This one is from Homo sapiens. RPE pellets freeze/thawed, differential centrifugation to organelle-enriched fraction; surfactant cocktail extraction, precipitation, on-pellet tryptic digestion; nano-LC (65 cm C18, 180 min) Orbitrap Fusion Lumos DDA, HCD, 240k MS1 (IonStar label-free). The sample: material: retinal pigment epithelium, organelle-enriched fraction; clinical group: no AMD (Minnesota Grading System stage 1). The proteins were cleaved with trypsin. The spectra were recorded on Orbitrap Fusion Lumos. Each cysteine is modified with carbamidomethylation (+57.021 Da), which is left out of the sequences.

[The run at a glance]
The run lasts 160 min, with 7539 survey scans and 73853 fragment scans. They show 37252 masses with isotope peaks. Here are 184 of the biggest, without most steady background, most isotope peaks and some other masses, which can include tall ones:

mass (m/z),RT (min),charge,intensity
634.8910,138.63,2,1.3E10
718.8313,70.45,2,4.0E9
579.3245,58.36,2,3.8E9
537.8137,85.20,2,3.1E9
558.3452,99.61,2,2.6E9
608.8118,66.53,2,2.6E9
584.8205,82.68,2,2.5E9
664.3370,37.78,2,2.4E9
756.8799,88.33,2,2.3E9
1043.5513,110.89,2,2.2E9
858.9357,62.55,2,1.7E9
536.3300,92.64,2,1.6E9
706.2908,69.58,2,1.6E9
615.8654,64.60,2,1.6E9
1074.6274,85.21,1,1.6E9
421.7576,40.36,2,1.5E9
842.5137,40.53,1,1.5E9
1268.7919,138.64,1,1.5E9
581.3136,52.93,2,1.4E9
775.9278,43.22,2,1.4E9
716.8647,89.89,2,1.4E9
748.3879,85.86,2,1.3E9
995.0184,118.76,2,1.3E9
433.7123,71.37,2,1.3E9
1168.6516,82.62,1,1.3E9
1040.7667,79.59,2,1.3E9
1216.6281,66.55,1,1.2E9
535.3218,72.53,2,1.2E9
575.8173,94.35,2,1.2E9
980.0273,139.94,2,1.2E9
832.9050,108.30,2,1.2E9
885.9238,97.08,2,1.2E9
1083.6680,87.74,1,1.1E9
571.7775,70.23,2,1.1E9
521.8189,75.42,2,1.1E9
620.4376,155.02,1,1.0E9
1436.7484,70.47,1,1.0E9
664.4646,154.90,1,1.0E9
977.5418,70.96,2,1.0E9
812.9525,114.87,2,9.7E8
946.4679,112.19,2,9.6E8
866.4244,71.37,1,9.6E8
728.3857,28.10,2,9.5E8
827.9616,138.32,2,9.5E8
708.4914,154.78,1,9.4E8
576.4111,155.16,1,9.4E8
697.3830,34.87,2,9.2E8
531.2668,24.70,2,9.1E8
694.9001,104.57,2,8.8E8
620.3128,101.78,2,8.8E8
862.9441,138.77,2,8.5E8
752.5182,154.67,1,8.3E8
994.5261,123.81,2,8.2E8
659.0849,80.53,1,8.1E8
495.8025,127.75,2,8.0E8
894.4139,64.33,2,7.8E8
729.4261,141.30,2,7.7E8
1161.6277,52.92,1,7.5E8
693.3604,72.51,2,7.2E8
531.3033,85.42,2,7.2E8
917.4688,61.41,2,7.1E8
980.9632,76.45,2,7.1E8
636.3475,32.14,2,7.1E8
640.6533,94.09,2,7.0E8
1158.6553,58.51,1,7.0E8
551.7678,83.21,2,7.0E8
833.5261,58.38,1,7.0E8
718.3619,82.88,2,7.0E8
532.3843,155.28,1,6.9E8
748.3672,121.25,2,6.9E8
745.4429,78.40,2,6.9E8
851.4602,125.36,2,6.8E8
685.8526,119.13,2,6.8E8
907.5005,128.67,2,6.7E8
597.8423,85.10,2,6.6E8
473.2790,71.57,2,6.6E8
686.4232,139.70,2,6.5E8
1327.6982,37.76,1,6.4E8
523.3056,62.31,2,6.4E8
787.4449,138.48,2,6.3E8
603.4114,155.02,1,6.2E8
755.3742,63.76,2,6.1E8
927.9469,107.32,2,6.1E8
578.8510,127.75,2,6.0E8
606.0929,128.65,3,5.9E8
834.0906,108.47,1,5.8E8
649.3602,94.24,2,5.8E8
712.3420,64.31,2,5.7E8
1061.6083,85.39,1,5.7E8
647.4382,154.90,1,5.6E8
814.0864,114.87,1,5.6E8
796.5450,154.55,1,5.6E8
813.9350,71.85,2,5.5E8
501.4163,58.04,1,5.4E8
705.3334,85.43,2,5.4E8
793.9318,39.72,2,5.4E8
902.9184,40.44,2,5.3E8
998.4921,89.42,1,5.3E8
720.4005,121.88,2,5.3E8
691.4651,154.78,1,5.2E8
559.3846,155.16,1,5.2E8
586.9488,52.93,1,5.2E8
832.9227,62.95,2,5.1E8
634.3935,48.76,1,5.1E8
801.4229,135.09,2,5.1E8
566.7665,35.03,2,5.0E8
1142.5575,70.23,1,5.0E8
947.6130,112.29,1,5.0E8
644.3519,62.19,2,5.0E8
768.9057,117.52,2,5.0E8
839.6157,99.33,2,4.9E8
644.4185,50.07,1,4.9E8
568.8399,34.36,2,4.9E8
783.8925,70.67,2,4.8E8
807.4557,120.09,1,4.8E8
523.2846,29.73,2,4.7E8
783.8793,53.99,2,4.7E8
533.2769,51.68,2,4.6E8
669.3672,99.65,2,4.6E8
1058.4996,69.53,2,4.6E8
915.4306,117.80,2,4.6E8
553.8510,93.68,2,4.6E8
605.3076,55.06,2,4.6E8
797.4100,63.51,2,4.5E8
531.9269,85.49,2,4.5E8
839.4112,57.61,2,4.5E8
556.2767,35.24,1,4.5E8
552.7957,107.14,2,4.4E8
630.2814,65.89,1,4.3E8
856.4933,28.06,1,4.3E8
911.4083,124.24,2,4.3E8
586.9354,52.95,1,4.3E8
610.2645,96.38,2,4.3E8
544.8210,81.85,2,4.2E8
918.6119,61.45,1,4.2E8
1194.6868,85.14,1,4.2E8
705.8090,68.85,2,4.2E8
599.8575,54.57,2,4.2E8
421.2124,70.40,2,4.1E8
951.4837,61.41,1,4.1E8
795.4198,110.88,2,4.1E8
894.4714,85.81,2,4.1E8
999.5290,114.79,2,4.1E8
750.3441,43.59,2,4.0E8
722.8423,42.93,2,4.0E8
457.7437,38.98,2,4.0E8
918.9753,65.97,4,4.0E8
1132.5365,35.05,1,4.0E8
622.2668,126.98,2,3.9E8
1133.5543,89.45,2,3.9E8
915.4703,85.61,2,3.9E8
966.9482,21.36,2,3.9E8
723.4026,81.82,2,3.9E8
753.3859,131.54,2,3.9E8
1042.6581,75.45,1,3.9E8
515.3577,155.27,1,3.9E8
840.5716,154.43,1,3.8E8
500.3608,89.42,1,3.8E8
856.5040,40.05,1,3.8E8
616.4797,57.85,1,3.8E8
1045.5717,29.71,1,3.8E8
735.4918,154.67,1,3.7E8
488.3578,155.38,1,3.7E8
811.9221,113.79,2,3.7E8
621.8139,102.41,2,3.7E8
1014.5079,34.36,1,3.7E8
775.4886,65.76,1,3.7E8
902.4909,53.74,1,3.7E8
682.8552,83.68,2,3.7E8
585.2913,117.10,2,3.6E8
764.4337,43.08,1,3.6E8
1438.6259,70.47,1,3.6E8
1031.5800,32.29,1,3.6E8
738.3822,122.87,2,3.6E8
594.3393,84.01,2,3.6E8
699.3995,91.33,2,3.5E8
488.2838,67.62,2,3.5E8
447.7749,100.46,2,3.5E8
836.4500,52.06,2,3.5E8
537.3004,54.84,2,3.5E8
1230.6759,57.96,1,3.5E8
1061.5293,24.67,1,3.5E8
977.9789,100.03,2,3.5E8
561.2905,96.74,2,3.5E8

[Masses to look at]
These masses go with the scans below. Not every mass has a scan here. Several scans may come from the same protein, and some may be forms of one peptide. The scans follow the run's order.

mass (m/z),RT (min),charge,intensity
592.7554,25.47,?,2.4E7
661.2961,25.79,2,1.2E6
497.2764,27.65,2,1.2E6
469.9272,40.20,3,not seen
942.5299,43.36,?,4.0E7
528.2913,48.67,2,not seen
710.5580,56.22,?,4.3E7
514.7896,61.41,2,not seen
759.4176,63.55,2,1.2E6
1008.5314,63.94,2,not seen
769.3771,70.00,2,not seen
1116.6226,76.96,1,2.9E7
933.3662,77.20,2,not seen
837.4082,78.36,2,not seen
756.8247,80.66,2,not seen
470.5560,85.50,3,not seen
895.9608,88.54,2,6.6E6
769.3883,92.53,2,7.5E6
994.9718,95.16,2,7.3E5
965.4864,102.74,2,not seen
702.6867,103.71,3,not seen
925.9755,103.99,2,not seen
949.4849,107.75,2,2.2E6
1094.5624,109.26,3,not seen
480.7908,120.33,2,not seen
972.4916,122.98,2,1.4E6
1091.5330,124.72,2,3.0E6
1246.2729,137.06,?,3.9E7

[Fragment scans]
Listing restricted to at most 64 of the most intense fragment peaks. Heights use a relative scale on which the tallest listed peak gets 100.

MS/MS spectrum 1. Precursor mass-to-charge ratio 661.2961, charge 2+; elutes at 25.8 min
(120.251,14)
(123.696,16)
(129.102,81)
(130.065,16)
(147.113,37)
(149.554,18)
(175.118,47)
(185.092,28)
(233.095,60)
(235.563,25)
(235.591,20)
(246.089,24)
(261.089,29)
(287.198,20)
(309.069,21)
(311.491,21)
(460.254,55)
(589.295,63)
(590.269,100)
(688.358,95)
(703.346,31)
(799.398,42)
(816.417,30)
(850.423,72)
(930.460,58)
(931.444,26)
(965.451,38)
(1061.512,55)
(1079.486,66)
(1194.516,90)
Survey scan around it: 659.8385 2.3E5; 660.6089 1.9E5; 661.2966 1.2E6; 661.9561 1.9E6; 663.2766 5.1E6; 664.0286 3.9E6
Sequences that fit:
1. EMMNQVEGQQK 99%
From: Oxysterol-binding protein-related protein 10 (OSBPL10, Q9BXB5)
Ions assigned:
- 129.102: y1-H2O
- 147.113: y1
- 233.095: a2
- 246.089: internal MN
- 261.089: b2
- 460.254: y4
- 589.295: y5
- 688.358: y6
- 799.398: y7-NH3
- 816.417: y7
- 930.460: y8
- 1061.512: y9

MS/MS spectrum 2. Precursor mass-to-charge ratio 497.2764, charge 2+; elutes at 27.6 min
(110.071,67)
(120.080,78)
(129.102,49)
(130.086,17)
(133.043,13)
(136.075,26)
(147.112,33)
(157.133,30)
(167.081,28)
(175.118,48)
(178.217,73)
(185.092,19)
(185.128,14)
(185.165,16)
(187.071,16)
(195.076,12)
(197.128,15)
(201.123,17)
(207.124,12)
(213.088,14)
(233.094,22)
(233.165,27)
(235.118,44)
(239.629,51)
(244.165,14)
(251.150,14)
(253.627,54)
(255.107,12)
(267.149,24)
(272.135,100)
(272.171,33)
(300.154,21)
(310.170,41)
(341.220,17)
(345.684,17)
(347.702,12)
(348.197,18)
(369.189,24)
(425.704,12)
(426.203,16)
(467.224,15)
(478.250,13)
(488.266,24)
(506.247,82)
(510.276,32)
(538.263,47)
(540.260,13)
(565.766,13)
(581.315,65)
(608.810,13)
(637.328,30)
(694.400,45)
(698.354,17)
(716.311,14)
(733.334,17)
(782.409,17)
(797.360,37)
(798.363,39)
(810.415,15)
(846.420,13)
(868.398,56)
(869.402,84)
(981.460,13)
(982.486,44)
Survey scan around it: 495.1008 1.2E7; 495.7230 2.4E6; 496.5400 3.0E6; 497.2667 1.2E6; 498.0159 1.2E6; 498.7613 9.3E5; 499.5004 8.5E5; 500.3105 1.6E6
Sequences that fit:
1. EGLLATHPR 99%
From: Microtubule-associated protein 1S (MAP1S, Q66K74)
Ions assigned:
- 110.071: imm. H
- 175.118: y1
- 187.071: b2
- 272.171: y2
- 300.154: b3
- 347.702: y6++
- 488.266: prec-H2O++
- 510.276: y4
- 581.315: y5
- 694.400: y6

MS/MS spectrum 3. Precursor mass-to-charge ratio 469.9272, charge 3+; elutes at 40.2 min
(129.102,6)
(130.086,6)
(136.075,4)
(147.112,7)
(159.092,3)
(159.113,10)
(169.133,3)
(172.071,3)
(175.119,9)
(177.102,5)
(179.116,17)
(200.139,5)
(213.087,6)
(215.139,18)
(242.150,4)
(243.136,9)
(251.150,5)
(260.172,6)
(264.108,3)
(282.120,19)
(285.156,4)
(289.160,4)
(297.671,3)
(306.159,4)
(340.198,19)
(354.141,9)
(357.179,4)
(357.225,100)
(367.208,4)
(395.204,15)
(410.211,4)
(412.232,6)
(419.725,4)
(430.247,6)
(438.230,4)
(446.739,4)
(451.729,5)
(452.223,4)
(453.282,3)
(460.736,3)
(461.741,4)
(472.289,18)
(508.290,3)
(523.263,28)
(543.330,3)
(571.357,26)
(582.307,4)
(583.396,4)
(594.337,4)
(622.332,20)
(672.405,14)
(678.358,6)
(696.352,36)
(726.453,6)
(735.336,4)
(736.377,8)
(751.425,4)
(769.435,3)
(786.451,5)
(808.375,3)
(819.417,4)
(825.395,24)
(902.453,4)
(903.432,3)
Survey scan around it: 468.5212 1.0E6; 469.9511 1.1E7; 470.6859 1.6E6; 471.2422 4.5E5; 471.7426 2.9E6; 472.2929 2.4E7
Sequences that fit:
1. SGHLQVNTTLPAR(+14.02) 75%
From: RPE-retinal G protein-coupled receptor (RGR, P47804), if the peptide is right
Ions assigned:
- 179.116: y3++
- 215.139: internal TL
- 242.150: internal LQ
- 251.150: internal HL
- 260.172: y2
- 264.108: b3-H2O
- 282.120: b3
- 340.198: y3-NH3
- 357.225: y3
- 367.208: a4
- 395.204: b4
- 410.211: b8-H2O++
- 453.282: y4-NH3
- 460.736: b9-H2O++
- 523.263: b5
- 571.357: y5
- 594.337: a6
- 622.332: b6
- 672.405: y6
- 736.377: b7
- 786.451: y7
- 819.417: b8-H2O

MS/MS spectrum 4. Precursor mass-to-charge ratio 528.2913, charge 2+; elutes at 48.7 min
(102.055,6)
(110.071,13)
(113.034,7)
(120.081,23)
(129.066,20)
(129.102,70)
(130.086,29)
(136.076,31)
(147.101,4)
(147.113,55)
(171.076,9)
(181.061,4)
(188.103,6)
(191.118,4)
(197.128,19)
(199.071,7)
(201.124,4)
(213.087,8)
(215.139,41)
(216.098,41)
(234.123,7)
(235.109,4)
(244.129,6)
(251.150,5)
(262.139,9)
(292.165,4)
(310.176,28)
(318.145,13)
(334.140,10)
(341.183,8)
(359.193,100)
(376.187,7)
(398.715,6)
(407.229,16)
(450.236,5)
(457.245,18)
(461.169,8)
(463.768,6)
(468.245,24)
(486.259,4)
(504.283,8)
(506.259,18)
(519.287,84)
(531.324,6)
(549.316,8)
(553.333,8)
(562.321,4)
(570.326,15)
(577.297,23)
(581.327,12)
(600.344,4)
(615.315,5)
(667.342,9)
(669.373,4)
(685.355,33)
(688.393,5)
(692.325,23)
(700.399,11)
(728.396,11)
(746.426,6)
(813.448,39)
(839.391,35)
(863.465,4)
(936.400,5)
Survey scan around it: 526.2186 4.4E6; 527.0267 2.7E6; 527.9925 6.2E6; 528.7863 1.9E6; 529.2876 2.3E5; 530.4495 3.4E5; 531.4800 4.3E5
Sequences that fit:
1. EIKDIFYK 99%
From: Lanosterol 14-alpha demethylase (CYP51A1, Q16850)
Ions assigned:
- 102.055: a1
- 120.081: imm. F
- 129.102: y1-H2O
- 130.086: y1-NH3
- 136.076: imm. Y
- 147.113: y1
- 215.139: a2
- 244.129: internal KD
- 292.165: y2-H2O
- 310.176: y2
- 376.187: internal DIF
- 398.715: y6-NH3++
- 407.229: y6++
- 457.245: y3
- 463.768: y7++
- 468.245: b4-H2O
- 486.259: b4
- 504.283: internal KDIF
- 519.287: prec-H2O++
- 570.326: y4
- 581.327: b5-H2O
- 667.342: y5-H2O
- 685.355: y5
- 728.396: b6-H2O
- 813.448: y6
Probable co-eluting peptide: TNFDAFPDK, charge 2, m/z 527.74; its peaks: b2 216.098, y2 262.139, y3 359.193, y4 506.259, y5 577.297, y6 692.325, y7 839.391

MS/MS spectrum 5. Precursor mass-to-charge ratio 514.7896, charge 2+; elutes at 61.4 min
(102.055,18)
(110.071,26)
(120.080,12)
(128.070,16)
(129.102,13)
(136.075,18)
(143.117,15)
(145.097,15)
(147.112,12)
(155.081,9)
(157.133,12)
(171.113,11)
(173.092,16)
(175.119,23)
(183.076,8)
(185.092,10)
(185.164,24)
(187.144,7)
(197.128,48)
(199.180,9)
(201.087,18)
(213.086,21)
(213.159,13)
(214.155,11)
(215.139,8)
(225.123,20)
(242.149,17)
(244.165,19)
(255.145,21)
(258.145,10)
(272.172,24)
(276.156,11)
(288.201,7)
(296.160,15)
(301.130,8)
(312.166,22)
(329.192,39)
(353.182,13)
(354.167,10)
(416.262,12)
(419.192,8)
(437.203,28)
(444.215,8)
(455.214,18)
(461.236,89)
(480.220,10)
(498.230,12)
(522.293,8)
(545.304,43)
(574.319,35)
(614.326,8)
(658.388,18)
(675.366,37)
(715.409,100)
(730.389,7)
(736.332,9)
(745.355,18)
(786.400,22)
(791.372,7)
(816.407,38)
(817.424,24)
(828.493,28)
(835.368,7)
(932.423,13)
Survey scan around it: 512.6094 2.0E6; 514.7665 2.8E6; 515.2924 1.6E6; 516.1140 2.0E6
Sequences that fit:
1. EALGLEQLR 99%
From: Synemin (SYNM, O15061)
Ions assigned:
- 102.055: a1
- 173.092: a2
- 175.119: y1
- 183.076: b2-H2O
- 201.087: b2
- 242.149: internal ALG
- 288.201: y2
- 296.160: b3-H2O
- 353.182: b4-H2O
- 416.262: y3
- 545.304: y4
- 658.388: y5
- 715.409: y6
- 828.493: y7

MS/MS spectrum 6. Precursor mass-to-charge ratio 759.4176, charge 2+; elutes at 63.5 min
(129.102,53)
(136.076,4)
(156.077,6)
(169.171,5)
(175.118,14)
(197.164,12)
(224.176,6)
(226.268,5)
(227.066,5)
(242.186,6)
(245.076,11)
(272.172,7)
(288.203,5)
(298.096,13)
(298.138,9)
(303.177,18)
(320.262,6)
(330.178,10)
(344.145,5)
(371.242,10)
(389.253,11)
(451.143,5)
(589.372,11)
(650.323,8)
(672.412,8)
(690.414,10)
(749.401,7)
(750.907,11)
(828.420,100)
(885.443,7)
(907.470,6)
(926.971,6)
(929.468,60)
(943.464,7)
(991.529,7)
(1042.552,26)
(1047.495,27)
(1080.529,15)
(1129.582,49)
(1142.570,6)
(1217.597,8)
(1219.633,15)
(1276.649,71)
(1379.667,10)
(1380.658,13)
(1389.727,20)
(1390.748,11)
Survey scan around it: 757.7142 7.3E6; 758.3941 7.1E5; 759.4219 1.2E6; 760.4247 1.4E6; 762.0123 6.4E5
Sequences that fit:
1. KLFSLTPAEVEQR 99%
From: Sorting nexin-17 (SNX17, Q15036)
Ions assigned:
- 175.118: y1
- 224.176: b2-H2O
- 242.186: b2
- 298.138: internal PAE
- 303.177: y2
- 371.242: b3-H2O
- 389.253: b3
- 589.372: b5
- 672.412: b6-H2O
- 690.414: b6
- 750.907: prec-NH3++
- 828.420: y7
- 929.468: y8
- 1042.552: y9
- 1129.582: y10
- 1276.649: y11
- 1389.727: y12

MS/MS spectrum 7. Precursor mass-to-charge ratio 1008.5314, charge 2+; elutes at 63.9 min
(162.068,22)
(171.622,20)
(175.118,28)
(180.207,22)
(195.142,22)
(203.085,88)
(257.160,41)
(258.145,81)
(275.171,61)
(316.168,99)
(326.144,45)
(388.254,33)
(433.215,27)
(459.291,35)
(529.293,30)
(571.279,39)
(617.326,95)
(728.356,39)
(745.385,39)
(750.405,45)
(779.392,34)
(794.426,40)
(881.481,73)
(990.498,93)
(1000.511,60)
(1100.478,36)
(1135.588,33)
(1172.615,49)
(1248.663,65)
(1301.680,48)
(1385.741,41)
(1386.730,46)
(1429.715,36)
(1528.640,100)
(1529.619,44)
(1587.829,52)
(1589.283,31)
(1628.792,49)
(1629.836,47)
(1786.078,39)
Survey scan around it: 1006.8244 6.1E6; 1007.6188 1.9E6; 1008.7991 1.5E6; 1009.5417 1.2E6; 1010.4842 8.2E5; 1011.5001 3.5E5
Sequences that fit:
1. MAIITTHLQYQQEAIQK 99%
From: BLOC-1-related complex subunit 7 (BORCS7, Q96B45)
Ions assigned:
- 203.085: b2
- 257.160: y2-H2O
- 258.145: y2-NH3
- 275.171: y2
- 316.168: b3
- 388.254: y3
- 459.291: y4
- 750.405: b7-H2O
- 779.392: b13++
- 881.481: b8
- 990.498: y8-NH3
- 1135.588: y9
- 1172.615: b10
- 1248.663: y10
- 1385.741: y11
- 1587.829: y13
- 1628.792: b14

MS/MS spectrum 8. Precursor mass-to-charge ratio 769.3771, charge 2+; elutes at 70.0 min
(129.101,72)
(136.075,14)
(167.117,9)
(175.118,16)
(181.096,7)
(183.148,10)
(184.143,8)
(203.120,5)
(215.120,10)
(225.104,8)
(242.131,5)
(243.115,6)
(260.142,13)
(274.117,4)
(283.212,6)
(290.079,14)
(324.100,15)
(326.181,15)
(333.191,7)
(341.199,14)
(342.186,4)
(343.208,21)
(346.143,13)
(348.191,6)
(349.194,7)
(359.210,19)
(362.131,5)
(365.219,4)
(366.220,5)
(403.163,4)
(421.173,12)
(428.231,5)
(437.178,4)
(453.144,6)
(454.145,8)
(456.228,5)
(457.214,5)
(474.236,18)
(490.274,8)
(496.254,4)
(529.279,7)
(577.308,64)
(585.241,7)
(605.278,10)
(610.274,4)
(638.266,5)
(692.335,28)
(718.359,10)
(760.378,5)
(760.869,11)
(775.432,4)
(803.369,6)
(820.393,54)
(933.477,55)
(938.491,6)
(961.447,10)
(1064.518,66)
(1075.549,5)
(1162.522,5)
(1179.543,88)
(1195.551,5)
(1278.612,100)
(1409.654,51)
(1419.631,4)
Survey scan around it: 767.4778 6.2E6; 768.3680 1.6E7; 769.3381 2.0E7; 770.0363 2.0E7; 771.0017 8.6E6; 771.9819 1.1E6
Sequences that fit:
1. KMVDMLQDSFPAR 99%
From: Retinaldehyde-binding protein 1 (RLBP1, P12271)
Ions assigned:
- 175.118: y1
- 242.131: b2-H2O
- 243.115: b2-NH3
- 260.142: b2
- 326.181: y3-NH3
- 341.199: b3-H2O
- 342.186: b3-NH3
- 343.208: y3
- 346.143: internal MVD
- 359.210: b3
- 456.228: b4-H2O
- 457.214: b4-NH3
- 474.236: b4
- 490.274: y4
- 577.308: y5
- 605.278: b5
- 692.335: y6
- 718.359: b6
- 760.378: prec-H2O++
- 760.869: prec-NH3++
- 803.369: y7-NH3
- 820.393: y7
- 933.477: y8
- 961.447: b8
- 1064.518: y9
- 1162.522: y10-NH3
- 1179.543: y10
- 1195.551: b10
- 1278.612: y11
- 1409.654: y12

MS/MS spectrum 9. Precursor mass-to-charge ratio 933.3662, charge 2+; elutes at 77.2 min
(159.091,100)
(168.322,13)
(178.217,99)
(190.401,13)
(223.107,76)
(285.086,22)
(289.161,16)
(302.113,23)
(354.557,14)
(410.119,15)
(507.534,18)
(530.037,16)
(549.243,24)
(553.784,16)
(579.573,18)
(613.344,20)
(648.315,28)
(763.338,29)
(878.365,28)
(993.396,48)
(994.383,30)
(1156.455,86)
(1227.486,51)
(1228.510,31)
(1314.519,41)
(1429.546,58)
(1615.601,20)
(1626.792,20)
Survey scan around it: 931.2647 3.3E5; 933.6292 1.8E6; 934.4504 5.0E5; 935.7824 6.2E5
Sequences that fit:
1. SYWDSAYDDDVMENR 99%
From: Sorting nexin-17 (SNX17, Q15036)
Ions assigned:
- 159.091: imm. W
- 223.107: a2
- 289.161: y2
- 302.113: internal WD
- 549.243: y4
- 648.315: y5
- 763.338: y6
- 878.365: y7
- 993.396: y8
- 1156.455: y9
- 1227.486: y10
- 1314.519: y11
- 1429.546: y12

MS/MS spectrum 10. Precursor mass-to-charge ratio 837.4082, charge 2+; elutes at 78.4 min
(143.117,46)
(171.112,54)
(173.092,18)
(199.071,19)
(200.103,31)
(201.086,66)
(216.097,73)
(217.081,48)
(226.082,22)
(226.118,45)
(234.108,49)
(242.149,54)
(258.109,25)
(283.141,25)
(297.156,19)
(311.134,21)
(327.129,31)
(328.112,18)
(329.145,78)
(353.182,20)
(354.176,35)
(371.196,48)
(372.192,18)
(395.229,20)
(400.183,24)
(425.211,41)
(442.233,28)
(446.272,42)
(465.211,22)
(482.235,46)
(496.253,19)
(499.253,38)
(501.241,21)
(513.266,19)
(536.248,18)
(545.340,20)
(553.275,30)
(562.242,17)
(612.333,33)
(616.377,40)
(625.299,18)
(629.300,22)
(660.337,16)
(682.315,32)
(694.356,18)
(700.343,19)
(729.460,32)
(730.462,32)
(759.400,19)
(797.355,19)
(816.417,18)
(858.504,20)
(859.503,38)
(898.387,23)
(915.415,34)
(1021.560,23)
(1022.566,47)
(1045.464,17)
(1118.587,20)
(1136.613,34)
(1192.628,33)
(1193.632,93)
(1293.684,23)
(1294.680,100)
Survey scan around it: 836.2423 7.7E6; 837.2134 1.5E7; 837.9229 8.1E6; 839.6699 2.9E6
Sequences that fit:
1. AVAEQLFGPQAQAENT 99%
From: Retinaldehyde-binding protein 1 (RLBP1, P12271)
Ions assigned:
- 143.117: a2
- 171.112: b2
- 216.097: y2-H2O
- 217.081: y2-NH3
- 234.108: y2
- 242.149: b3
- 283.141: internal GPQ
- 297.156: internal PQA
- 311.134: internal AEQ-H2O
- 329.145: internal AEQ
- 353.182: b4-H2O
- 354.176: internal GPQA
- 371.196: b4
- 400.183: internal AQAE
- 425.211: internal PQAQ
- 496.253: internal PQAQA
- 499.253: b5
- 562.242: y5
- 612.333: b6
- 759.400: b7
- 816.417: b8
- 898.387: y9-NH3
- 915.415: y9
- 1045.464: y10-NH3

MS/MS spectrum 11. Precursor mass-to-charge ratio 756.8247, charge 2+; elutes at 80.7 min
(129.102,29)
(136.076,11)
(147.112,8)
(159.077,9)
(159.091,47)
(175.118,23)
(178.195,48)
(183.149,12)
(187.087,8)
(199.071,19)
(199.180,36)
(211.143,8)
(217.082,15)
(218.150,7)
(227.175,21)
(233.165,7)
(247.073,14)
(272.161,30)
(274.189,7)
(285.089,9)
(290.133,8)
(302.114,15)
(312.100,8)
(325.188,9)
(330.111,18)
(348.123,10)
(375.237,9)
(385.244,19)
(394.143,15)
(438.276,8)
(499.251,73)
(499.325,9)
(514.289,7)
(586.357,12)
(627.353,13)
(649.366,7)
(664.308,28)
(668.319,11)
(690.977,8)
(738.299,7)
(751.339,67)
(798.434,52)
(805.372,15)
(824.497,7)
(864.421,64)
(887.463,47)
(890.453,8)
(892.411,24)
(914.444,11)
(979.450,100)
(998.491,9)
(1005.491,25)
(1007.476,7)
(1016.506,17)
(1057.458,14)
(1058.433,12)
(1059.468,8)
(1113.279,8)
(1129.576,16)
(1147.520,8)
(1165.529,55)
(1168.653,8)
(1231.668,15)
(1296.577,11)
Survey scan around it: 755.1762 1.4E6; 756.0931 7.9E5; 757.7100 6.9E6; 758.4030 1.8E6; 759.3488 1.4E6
Sequences that fit:
1. ESMWDLSCETVR 99%
From: Afadin- and alpha-actinin-binding protein (SSX2IP, Q9Y2D8)
Ions assigned:
- 159.091: imm. W
- 175.118: y1
- 199.071: b2-H2O
- 217.082: b2
- 274.189: y2
- 330.111: b3-H2O
- 348.123: b3
- 375.237: y3
- 664.308: y5
- 751.339: y6
- 864.421: y7
- 979.450: y8
- 1147.520: y9-H2O
- 1165.529: y9
- 1296.577: y10

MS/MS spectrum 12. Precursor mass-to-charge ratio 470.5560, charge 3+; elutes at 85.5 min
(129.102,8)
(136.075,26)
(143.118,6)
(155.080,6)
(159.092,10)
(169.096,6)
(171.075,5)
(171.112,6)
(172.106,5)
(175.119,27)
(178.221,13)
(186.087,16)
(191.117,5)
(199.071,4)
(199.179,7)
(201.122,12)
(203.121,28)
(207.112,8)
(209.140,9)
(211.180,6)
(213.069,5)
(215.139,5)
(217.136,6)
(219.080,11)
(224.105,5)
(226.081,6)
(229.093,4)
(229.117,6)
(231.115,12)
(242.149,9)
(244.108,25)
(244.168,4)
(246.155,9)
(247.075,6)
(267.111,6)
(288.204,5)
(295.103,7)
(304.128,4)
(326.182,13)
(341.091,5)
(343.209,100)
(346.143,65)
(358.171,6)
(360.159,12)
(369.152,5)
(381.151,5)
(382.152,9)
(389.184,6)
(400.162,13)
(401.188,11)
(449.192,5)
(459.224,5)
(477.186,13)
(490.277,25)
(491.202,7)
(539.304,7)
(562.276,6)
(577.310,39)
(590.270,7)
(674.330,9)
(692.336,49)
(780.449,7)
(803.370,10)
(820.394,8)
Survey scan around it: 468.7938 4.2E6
Against scan 8, the neutral mass is about 128.09 Da lighter. The peaks in common include that scan's y1, y3, y4, y5, y6 and y7. Moved by the same mass: scan 8's b3 to 231.115 (b2 here), b4 to 346.143 (b3 here), b5 to 477.186 (b4 here), b6 to 590.270 (b5 here).
Sequences that fit:
1. MVDMLQDSFPAR 99%
From: Retinaldehyde-binding protein 1 (RLBP1, P12271)
Ions assigned:
- 169.096: internal PA
- 172.106: y3++
- 175.119: y1
- 203.121: a2
- 219.080: internal DM-CO
- 231.115: b2
- 242.149: internal LQ
- 246.155: y2
- 247.075: internal DM
- 326.182: y3-NH3
- 343.209: y3
- 346.143: b3
- 360.159: internal DML
- 449.192: a4
- 459.224: internal VDML
- 477.186: b4
- 490.277: y4
- 562.276: a5
- 577.310: y5
- 590.270: b5
- 674.330: y6-H2O
- 692.336: y6
- 803.370: y7-NH3
- 820.394: y7

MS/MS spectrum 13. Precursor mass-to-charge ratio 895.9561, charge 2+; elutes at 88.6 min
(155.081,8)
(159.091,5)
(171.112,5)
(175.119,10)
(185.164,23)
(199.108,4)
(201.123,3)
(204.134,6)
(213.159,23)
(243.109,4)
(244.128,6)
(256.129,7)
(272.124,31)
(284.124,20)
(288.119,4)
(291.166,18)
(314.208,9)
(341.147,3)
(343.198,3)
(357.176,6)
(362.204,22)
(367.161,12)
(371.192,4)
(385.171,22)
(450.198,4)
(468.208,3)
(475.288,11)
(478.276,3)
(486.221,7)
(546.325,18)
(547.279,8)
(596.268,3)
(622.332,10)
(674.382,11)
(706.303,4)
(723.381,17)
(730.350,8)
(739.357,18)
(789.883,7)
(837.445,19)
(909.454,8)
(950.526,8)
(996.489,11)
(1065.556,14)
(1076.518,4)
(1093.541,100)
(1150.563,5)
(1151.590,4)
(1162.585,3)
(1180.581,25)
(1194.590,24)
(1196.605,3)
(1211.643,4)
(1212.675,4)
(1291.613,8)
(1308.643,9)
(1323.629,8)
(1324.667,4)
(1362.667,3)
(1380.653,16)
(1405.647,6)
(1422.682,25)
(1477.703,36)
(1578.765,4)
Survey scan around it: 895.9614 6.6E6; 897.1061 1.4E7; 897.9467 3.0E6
Sequences that fit:
1. LVTPGETPSWTGSGFVR 99%
From: Laminin subunit beta-2 (LAMB2, P55268)
Ions assigned:
- 155.081: internal PG
- 159.091: imm. W
- 171.112: internal TP-CO
- 175.119: y1
- 185.164: a2
- 199.108: internal TP
- 201.123: internal VT
- 213.159: b2
- 256.129: internal TPG
- 284.124: internal PGE
- 288.119: internal GET
- 314.208: b3
- 385.171: internal TPGE
- 478.276: y4
- 547.279: y10++
- 622.332: y6
- 723.381: y7
- 730.350: y14-H2O++
- 739.357: y14++
- 789.883: y15++
- 909.454: y8
- 996.489: y9
- 1076.518: y10-NH3
- 1093.541: y10
- 1194.590: y11
- 1323.629: y12
- 1380.653: y13
- 1477.703: y14
- 1578.765: y15
Probable co-eluting peptide: GDVVNQDDLYQALASGK, charge 2, m/z 896.94; its peaks: y2 204.134, b3 272.124, y3 291.166, y4 362.204, b4 371.192, y5 475.288, y6 546.325, y7 674.382, y8 837.445, y9 950.526, y10 1065.556, y11 1180.581, y12 1308.643, y13 1422.682

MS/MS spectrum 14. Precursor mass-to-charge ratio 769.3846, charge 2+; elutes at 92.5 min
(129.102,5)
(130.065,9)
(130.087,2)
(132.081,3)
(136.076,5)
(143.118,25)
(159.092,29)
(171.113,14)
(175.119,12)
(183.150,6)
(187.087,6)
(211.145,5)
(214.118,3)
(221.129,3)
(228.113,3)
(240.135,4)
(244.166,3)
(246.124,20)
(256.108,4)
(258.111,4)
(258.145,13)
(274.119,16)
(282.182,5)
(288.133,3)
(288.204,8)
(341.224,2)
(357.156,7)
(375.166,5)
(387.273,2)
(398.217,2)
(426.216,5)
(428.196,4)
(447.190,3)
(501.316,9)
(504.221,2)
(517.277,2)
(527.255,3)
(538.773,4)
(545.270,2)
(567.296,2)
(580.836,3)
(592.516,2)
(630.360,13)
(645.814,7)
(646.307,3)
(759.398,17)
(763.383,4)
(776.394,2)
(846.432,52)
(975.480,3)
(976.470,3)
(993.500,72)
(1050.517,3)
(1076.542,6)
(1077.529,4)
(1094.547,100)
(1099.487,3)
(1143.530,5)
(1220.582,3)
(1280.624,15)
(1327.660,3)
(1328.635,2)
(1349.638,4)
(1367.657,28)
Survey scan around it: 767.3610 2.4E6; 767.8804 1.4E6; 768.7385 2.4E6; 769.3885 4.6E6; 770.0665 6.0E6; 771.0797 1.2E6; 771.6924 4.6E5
Sequences that fit:
1. AVSWTFSEENVIR 99%
From: Thioredoxin-related transmembrane protein 2 (TMX2, Q9Y320)
Ions assigned:
- 143.118: a2
- 159.092: imm. W
- 171.113: b2
- 175.119: y1
- 214.118: internal NV
- 240.135: b3-H2O
- 246.124: internal SW-CO
- 256.108: internal SW-H2O
- 258.145: b3
- 274.119: internal SW
- 288.133: internal WT
- 288.204: y2
- 357.156: internal SWT-H2O
- 375.166: internal SWT
- 387.273: y3
- 426.216: b4-H2O
- 501.316: y4
- 517.277: a5
- 527.255: b5-H2O
- 538.773: y9-H2O++
- 545.270: b5
- 630.360: y5
- 759.398: y6
- 846.432: y7
- 975.480: y8-H2O
- 976.470: y8-NH3
- 993.500: y8
- 1076.542: y9-H2O
- 1077.529: y9-NH3
- 1094.547: y9
- 1280.624: y10
- 1349.638: y11-H2O
- 1367.657: y11

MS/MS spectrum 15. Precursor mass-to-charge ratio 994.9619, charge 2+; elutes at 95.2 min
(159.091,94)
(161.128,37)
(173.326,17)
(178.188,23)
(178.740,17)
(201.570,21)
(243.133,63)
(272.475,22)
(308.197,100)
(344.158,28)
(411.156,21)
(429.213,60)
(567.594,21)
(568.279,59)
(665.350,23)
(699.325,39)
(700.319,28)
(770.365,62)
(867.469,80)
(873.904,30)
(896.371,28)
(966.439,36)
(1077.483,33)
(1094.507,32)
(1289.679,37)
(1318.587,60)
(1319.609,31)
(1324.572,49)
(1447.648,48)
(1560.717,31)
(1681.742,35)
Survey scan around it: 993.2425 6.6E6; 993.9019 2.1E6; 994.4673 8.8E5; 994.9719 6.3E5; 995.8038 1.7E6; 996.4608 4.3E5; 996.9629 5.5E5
Sequences that fit: unknown

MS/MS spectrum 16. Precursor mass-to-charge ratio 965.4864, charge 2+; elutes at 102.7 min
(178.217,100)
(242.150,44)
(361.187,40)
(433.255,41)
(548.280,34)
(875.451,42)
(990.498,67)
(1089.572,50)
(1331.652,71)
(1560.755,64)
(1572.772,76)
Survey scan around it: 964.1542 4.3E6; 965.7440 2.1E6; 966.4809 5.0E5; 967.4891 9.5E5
Sequences that fit:
1. LQQTQNQVDEVVDIMR(+14.02) 80%
From: Vesicle-associated membrane protein 3 (VAMP3, Q15836), if the peptide is right
Ions assigned:
- 242.150: b2
- 433.255: y3
- 548.280: y4
- 875.451: y7
- 990.498: y8
- 1089.572: y9
- 1331.652: y11
- 1560.755: y13

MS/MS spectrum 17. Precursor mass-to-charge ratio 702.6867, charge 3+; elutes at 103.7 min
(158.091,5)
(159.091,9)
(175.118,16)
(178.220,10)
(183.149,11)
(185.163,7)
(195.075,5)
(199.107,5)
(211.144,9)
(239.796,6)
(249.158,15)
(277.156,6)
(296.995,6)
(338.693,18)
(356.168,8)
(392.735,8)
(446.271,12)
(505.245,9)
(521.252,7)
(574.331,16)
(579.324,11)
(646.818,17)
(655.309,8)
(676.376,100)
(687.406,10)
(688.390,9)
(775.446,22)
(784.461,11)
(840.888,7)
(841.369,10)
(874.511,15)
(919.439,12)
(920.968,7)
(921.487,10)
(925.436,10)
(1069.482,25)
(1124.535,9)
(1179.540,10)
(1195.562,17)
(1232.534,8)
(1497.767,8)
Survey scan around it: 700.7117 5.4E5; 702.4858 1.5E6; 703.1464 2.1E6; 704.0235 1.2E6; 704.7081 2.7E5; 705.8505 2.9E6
Sequences that fit:
1. SGPPTSQADLDYVVPQIYR 90%
From: GPI ethanolamine phosphate transferase 3, catalytic subunit (PIGO, Q8TEQ8)
Ions assigned:
- 158.091: y1-NH3
- 175.118: y1
- 199.107: internal PT
- 249.158: internal IY-CO
- 277.156: internal IY
- 338.693: y5++
- 579.324: y4
- 655.309: b7
- 676.376: y5
- 775.446: y6
- 841.369: b9
- 874.511: y7
- 1069.482: b11
- 1232.534: b12

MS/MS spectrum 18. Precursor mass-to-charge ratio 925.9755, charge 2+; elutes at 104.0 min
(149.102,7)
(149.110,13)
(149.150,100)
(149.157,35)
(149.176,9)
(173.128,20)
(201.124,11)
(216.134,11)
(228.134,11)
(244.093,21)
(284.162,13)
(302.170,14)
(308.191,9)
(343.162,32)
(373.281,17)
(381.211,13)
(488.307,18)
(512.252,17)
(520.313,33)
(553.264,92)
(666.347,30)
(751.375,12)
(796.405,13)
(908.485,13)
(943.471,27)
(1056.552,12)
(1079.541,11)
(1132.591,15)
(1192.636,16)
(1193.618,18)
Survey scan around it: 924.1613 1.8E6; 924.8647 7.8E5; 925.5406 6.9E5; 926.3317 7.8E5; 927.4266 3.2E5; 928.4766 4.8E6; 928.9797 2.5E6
Sequences that fit:
1. SITVEQHIGNIFMFSK 99%
From: Thioredoxin-related transmembrane protein 2 (TMX2, Q9Y320)
Ions assigned:
- 173.128: a2
- 201.124: b2
- 216.134: y2-H2O
- 284.162: b3-H2O
- 302.170: b3
- 381.211: y3
- 512.252: y4
- 908.485: b8
- 943.471: y8
- 1056.552: y9
- 1079.541: b10
- 1192.636: b11
- 1193.618: y10

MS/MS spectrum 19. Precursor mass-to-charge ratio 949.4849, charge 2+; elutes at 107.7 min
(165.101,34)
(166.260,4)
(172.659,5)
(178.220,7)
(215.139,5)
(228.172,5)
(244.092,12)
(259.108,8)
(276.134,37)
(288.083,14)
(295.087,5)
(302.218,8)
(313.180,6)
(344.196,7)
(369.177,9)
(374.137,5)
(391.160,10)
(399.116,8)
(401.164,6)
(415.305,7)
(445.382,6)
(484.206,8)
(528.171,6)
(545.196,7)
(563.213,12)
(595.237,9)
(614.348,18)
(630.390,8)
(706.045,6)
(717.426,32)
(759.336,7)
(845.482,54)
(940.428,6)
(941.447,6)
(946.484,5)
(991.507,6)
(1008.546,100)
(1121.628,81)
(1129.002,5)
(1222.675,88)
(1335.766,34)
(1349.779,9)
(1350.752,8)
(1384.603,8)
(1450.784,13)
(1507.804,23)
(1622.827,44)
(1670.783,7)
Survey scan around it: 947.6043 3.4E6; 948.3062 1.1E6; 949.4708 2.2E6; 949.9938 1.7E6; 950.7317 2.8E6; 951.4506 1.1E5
Sequences that fit:
1. FQDGDLTLYQSNTILR(+14.02) 90%
From: Glutathione S-transferase P (GSTP1, P09211)
Ions assigned:
- 215.139: internal LT
- 244.092: internal QD
- 259.108: b2-NH3
- 276.134: b2
- 288.083: internal DGD
- 302.218: y2
- 374.137: b3-NH3
- 391.160: b3
- 401.164: internal DGDL
- 415.305: y3
- 545.196: b5-H2O
- 563.213: b5
- 630.390: y5
- 717.426: y6
- 759.336: b7-H2O
- 845.482: y7
- 991.507: y8-NH3
- 1008.546: y8
- 1121.628: y9
- 1222.675: y10
- 1335.766: y11
- 1450.784: y12
- 1507.804: y13
- 1622.827: y14

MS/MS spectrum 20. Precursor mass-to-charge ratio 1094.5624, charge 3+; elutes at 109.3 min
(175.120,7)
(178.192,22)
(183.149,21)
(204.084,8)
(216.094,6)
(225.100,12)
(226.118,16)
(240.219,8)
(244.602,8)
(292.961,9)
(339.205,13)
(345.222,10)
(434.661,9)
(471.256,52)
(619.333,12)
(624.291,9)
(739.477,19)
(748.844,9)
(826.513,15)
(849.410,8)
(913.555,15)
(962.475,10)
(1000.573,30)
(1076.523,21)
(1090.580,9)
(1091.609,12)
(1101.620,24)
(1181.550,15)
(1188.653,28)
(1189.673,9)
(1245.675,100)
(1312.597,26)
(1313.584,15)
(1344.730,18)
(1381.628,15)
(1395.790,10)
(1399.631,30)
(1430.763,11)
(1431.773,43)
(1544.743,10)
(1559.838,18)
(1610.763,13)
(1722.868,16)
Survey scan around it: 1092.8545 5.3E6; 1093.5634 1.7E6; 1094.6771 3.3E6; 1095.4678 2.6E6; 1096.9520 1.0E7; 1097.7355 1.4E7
Sequences that fit:
1. SHPSLSTTNQQMSPIIQSVGSTSSSPALLGIR 99%
From: Plakophilin-4 (PKP4, Q99569)
Ions assigned:
- 175.120: y1
- 225.100: b2
- 345.222: y3
- 739.477: y7
- 748.844: b14++
- 826.513: y8
- 913.555: y9
- 1000.573: y10
- 1101.620: y11
- 1181.550: b11
- 1188.653: y12
- 1245.675: y13
- 1312.597: b12
- 1344.730: y14
- 1381.628: b13-H2O
- 1399.631: b13
- 1431.773: y15
- 1559.838: y16
- 1722.868: b16

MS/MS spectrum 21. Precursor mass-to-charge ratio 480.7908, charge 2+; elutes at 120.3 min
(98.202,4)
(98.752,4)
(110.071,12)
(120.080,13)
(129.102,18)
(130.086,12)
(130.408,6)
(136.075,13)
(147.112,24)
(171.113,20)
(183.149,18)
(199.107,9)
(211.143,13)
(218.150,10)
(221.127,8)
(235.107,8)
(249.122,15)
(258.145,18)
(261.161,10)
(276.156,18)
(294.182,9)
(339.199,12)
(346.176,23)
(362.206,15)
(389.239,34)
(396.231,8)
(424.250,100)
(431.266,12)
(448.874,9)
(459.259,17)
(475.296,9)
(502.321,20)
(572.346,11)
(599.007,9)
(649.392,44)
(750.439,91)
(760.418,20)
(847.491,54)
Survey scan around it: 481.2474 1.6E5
Sequences that fit:
1. LPTFILEK 99%
From: Oxysterol-binding protein-related protein 10 (OSBPL10, Q9BXB5) (or a close relative)
Ions assigned:
- 120.080: imm. F
- 129.102: y1-H2O
- 130.086: y1-NH3
- 147.112: y1
- 171.113: internal PT-CO
- 183.149: a2
- 199.107: internal PT
- 211.143: b2
- 221.127: internal TF-CO
- 249.122: internal TF
- 258.145: y2-H2O
- 261.161: internal FI
- 276.156: y2
- 294.182: b3-H2O
- 346.176: internal PTF
- 362.206: internal TFI
- 389.239: y3
- 424.250: y7++
- 431.266: a4
- 459.259: b4
- 502.321: y4
- 572.346: b5
- 649.392: y5
- 750.439: y6
- 847.491: y7

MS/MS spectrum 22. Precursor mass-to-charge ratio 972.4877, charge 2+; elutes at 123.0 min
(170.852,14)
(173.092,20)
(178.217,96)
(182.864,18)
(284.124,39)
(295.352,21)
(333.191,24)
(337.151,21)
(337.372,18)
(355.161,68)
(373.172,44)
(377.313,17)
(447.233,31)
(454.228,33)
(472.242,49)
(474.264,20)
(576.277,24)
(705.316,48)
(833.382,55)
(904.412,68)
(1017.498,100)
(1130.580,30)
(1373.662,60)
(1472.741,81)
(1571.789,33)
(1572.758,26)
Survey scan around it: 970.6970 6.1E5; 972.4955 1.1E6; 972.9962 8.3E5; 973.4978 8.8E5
Sequences that fit:
1. EATAVVDQILAQEENWK 99%
From: StAR-related lipid transfer protein 3 (STARD3, Q14849)
Ions assigned:
- 173.092: a2
- 284.124: b3-H2O
- 333.191: y2
- 355.161: b4-H2O
- 373.172: b4
- 447.233: y3
- 454.228: b5-H2O
- 472.242: b5
- 576.277: y4
- 705.316: y5
- 833.382: y6
- 904.412: y7
- 1017.498: y8
- 1130.580: y9
- 1373.662: y11
- 1472.741: y12
- 1571.789: y13

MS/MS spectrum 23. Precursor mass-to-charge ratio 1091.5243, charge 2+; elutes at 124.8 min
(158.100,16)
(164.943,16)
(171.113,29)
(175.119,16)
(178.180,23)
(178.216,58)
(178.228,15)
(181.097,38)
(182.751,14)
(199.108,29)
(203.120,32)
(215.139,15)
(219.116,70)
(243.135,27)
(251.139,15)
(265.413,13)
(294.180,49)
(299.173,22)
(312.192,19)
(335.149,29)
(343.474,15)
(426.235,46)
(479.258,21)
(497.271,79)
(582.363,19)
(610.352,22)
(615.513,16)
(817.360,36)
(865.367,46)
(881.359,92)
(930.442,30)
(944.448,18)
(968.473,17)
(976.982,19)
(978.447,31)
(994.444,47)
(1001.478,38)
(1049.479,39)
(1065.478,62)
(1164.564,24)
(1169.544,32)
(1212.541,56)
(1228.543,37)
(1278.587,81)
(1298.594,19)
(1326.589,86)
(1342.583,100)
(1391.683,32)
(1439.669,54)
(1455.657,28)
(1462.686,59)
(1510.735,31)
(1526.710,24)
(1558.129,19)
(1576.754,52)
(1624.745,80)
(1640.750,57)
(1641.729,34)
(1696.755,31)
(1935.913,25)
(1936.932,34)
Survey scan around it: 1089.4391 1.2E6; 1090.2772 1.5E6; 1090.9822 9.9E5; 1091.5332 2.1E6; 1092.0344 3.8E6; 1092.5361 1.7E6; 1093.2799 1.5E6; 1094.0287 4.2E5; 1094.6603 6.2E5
Sequences that fit:
1. MVPTINAINYALGNEM(+15.99)VCR 65%
2. M(+15.99)VPTINAINYALGNEMVCR 30%
From: RPE-retinal G protein-coupled receptor (RGR, P47804)
Ions assigned, taking the likeliest candidate:
- 175.119: y1
- 203.120: a2
- 294.180: internal PTI-H2O
- 299.173: internal INA
- 312.192: internal PTI
- 335.149: y2
- 426.235: internal PTIN
- 497.271: internal PTINA
- 610.352: internal PTINAI
- 817.360: y7-CH4SO
- 881.359: y7
- 930.442: y8-CH4SO
- 994.444: y8
- 1001.478: y9-CH4SO
- 1065.478: y9
- 1228.543: y10
- 1278.587: y11-CH4SO
- 1342.583: y11
- 1455.657: y12
- 1526.710: y13
- 1576.754: y14-CH4SO
- 1640.750: y14

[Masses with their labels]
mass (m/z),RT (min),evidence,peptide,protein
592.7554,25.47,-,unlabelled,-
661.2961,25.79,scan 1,EMMNQVEGQQK,OSBPL10
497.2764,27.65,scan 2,EGLLATHPR,MAP1S
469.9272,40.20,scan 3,SGHLQVNTTLPAR(+14.02) (uncertain),"RGR, if the peptide is right"
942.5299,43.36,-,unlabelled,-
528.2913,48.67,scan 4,EIKDIFYK,CYP51A1
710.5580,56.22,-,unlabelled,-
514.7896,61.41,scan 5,EALGLEQLR,SYNM
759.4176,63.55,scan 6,KLFSLTPAEVEQR,SNX17
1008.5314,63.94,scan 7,MAIITTHLQYQQEAIQK,BORCS7
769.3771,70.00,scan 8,KMVDMLQDSFPAR,RLBP1
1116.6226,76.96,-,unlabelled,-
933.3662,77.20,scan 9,SYWDSAYDDDVMENR,SNX17
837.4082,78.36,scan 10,AVAEQLFGPQAQAENT,RLBP1
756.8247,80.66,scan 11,ESMWDLSCETVR,SSX2IP
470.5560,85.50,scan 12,MVDMLQDSFPAR,RLBP1
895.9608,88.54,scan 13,LVTPGETPSWTGSGFVR,LAMB2
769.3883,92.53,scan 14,AVSWTFSEENVIR,TMX2
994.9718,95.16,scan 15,unlabelled,-
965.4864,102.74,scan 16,LQQTQNQVDEVVDIMR(+14.02) (uncertain),"VAMP3, if the peptide is right"
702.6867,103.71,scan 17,SGPPTSQADLDYVVPQIYR,PIGO
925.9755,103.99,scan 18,SITVEQHIGNIFMFSK,TMX2
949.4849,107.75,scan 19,FQDGDLTLYQSNTILR(+14.02),GSTP1
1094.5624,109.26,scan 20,SHPSLSTTNQQMSPIIQSVGSTSSSPALLGIR,PKP4
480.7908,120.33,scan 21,LPTFILEK,OSBPL10 (or a close relative)
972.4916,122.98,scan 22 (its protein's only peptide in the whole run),EATAVVDQILAQEENWK,STARD3 (rests on one peptide)
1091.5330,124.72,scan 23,MVPTINAINYALGNEM(+15.99)VCR (site uncertain),RGR
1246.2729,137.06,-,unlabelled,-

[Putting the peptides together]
- Scans 1 and 21: 2 peptides of Oxysterol-binding protein-related protein 10 (OSBPL10, Q9BXB5). These scans cover residues 243-253 and 418-425 of its 764 residues. 1 of the peptides could also come from a close relative.
- Scans 6 and 9: 2 peptides of Sorting nexin-17 (SNX17, Q15036). These scans cover residues 63-75 and 204-218 of its 470 residues.
- Scans 8, 10 and 12: 3 peptides of Retinaldehyde-binding protein 1 (RLBP1, P12271). These scans cover residues 222-234 and 300-315 of its 317 residues.
- Scans 14 and 18: 2 peptides of Thioredoxin-related transmembrane protein 2 (TMX2, Q9Y320). These scans cover residues 83-98 and 241-253 of its 296 residues.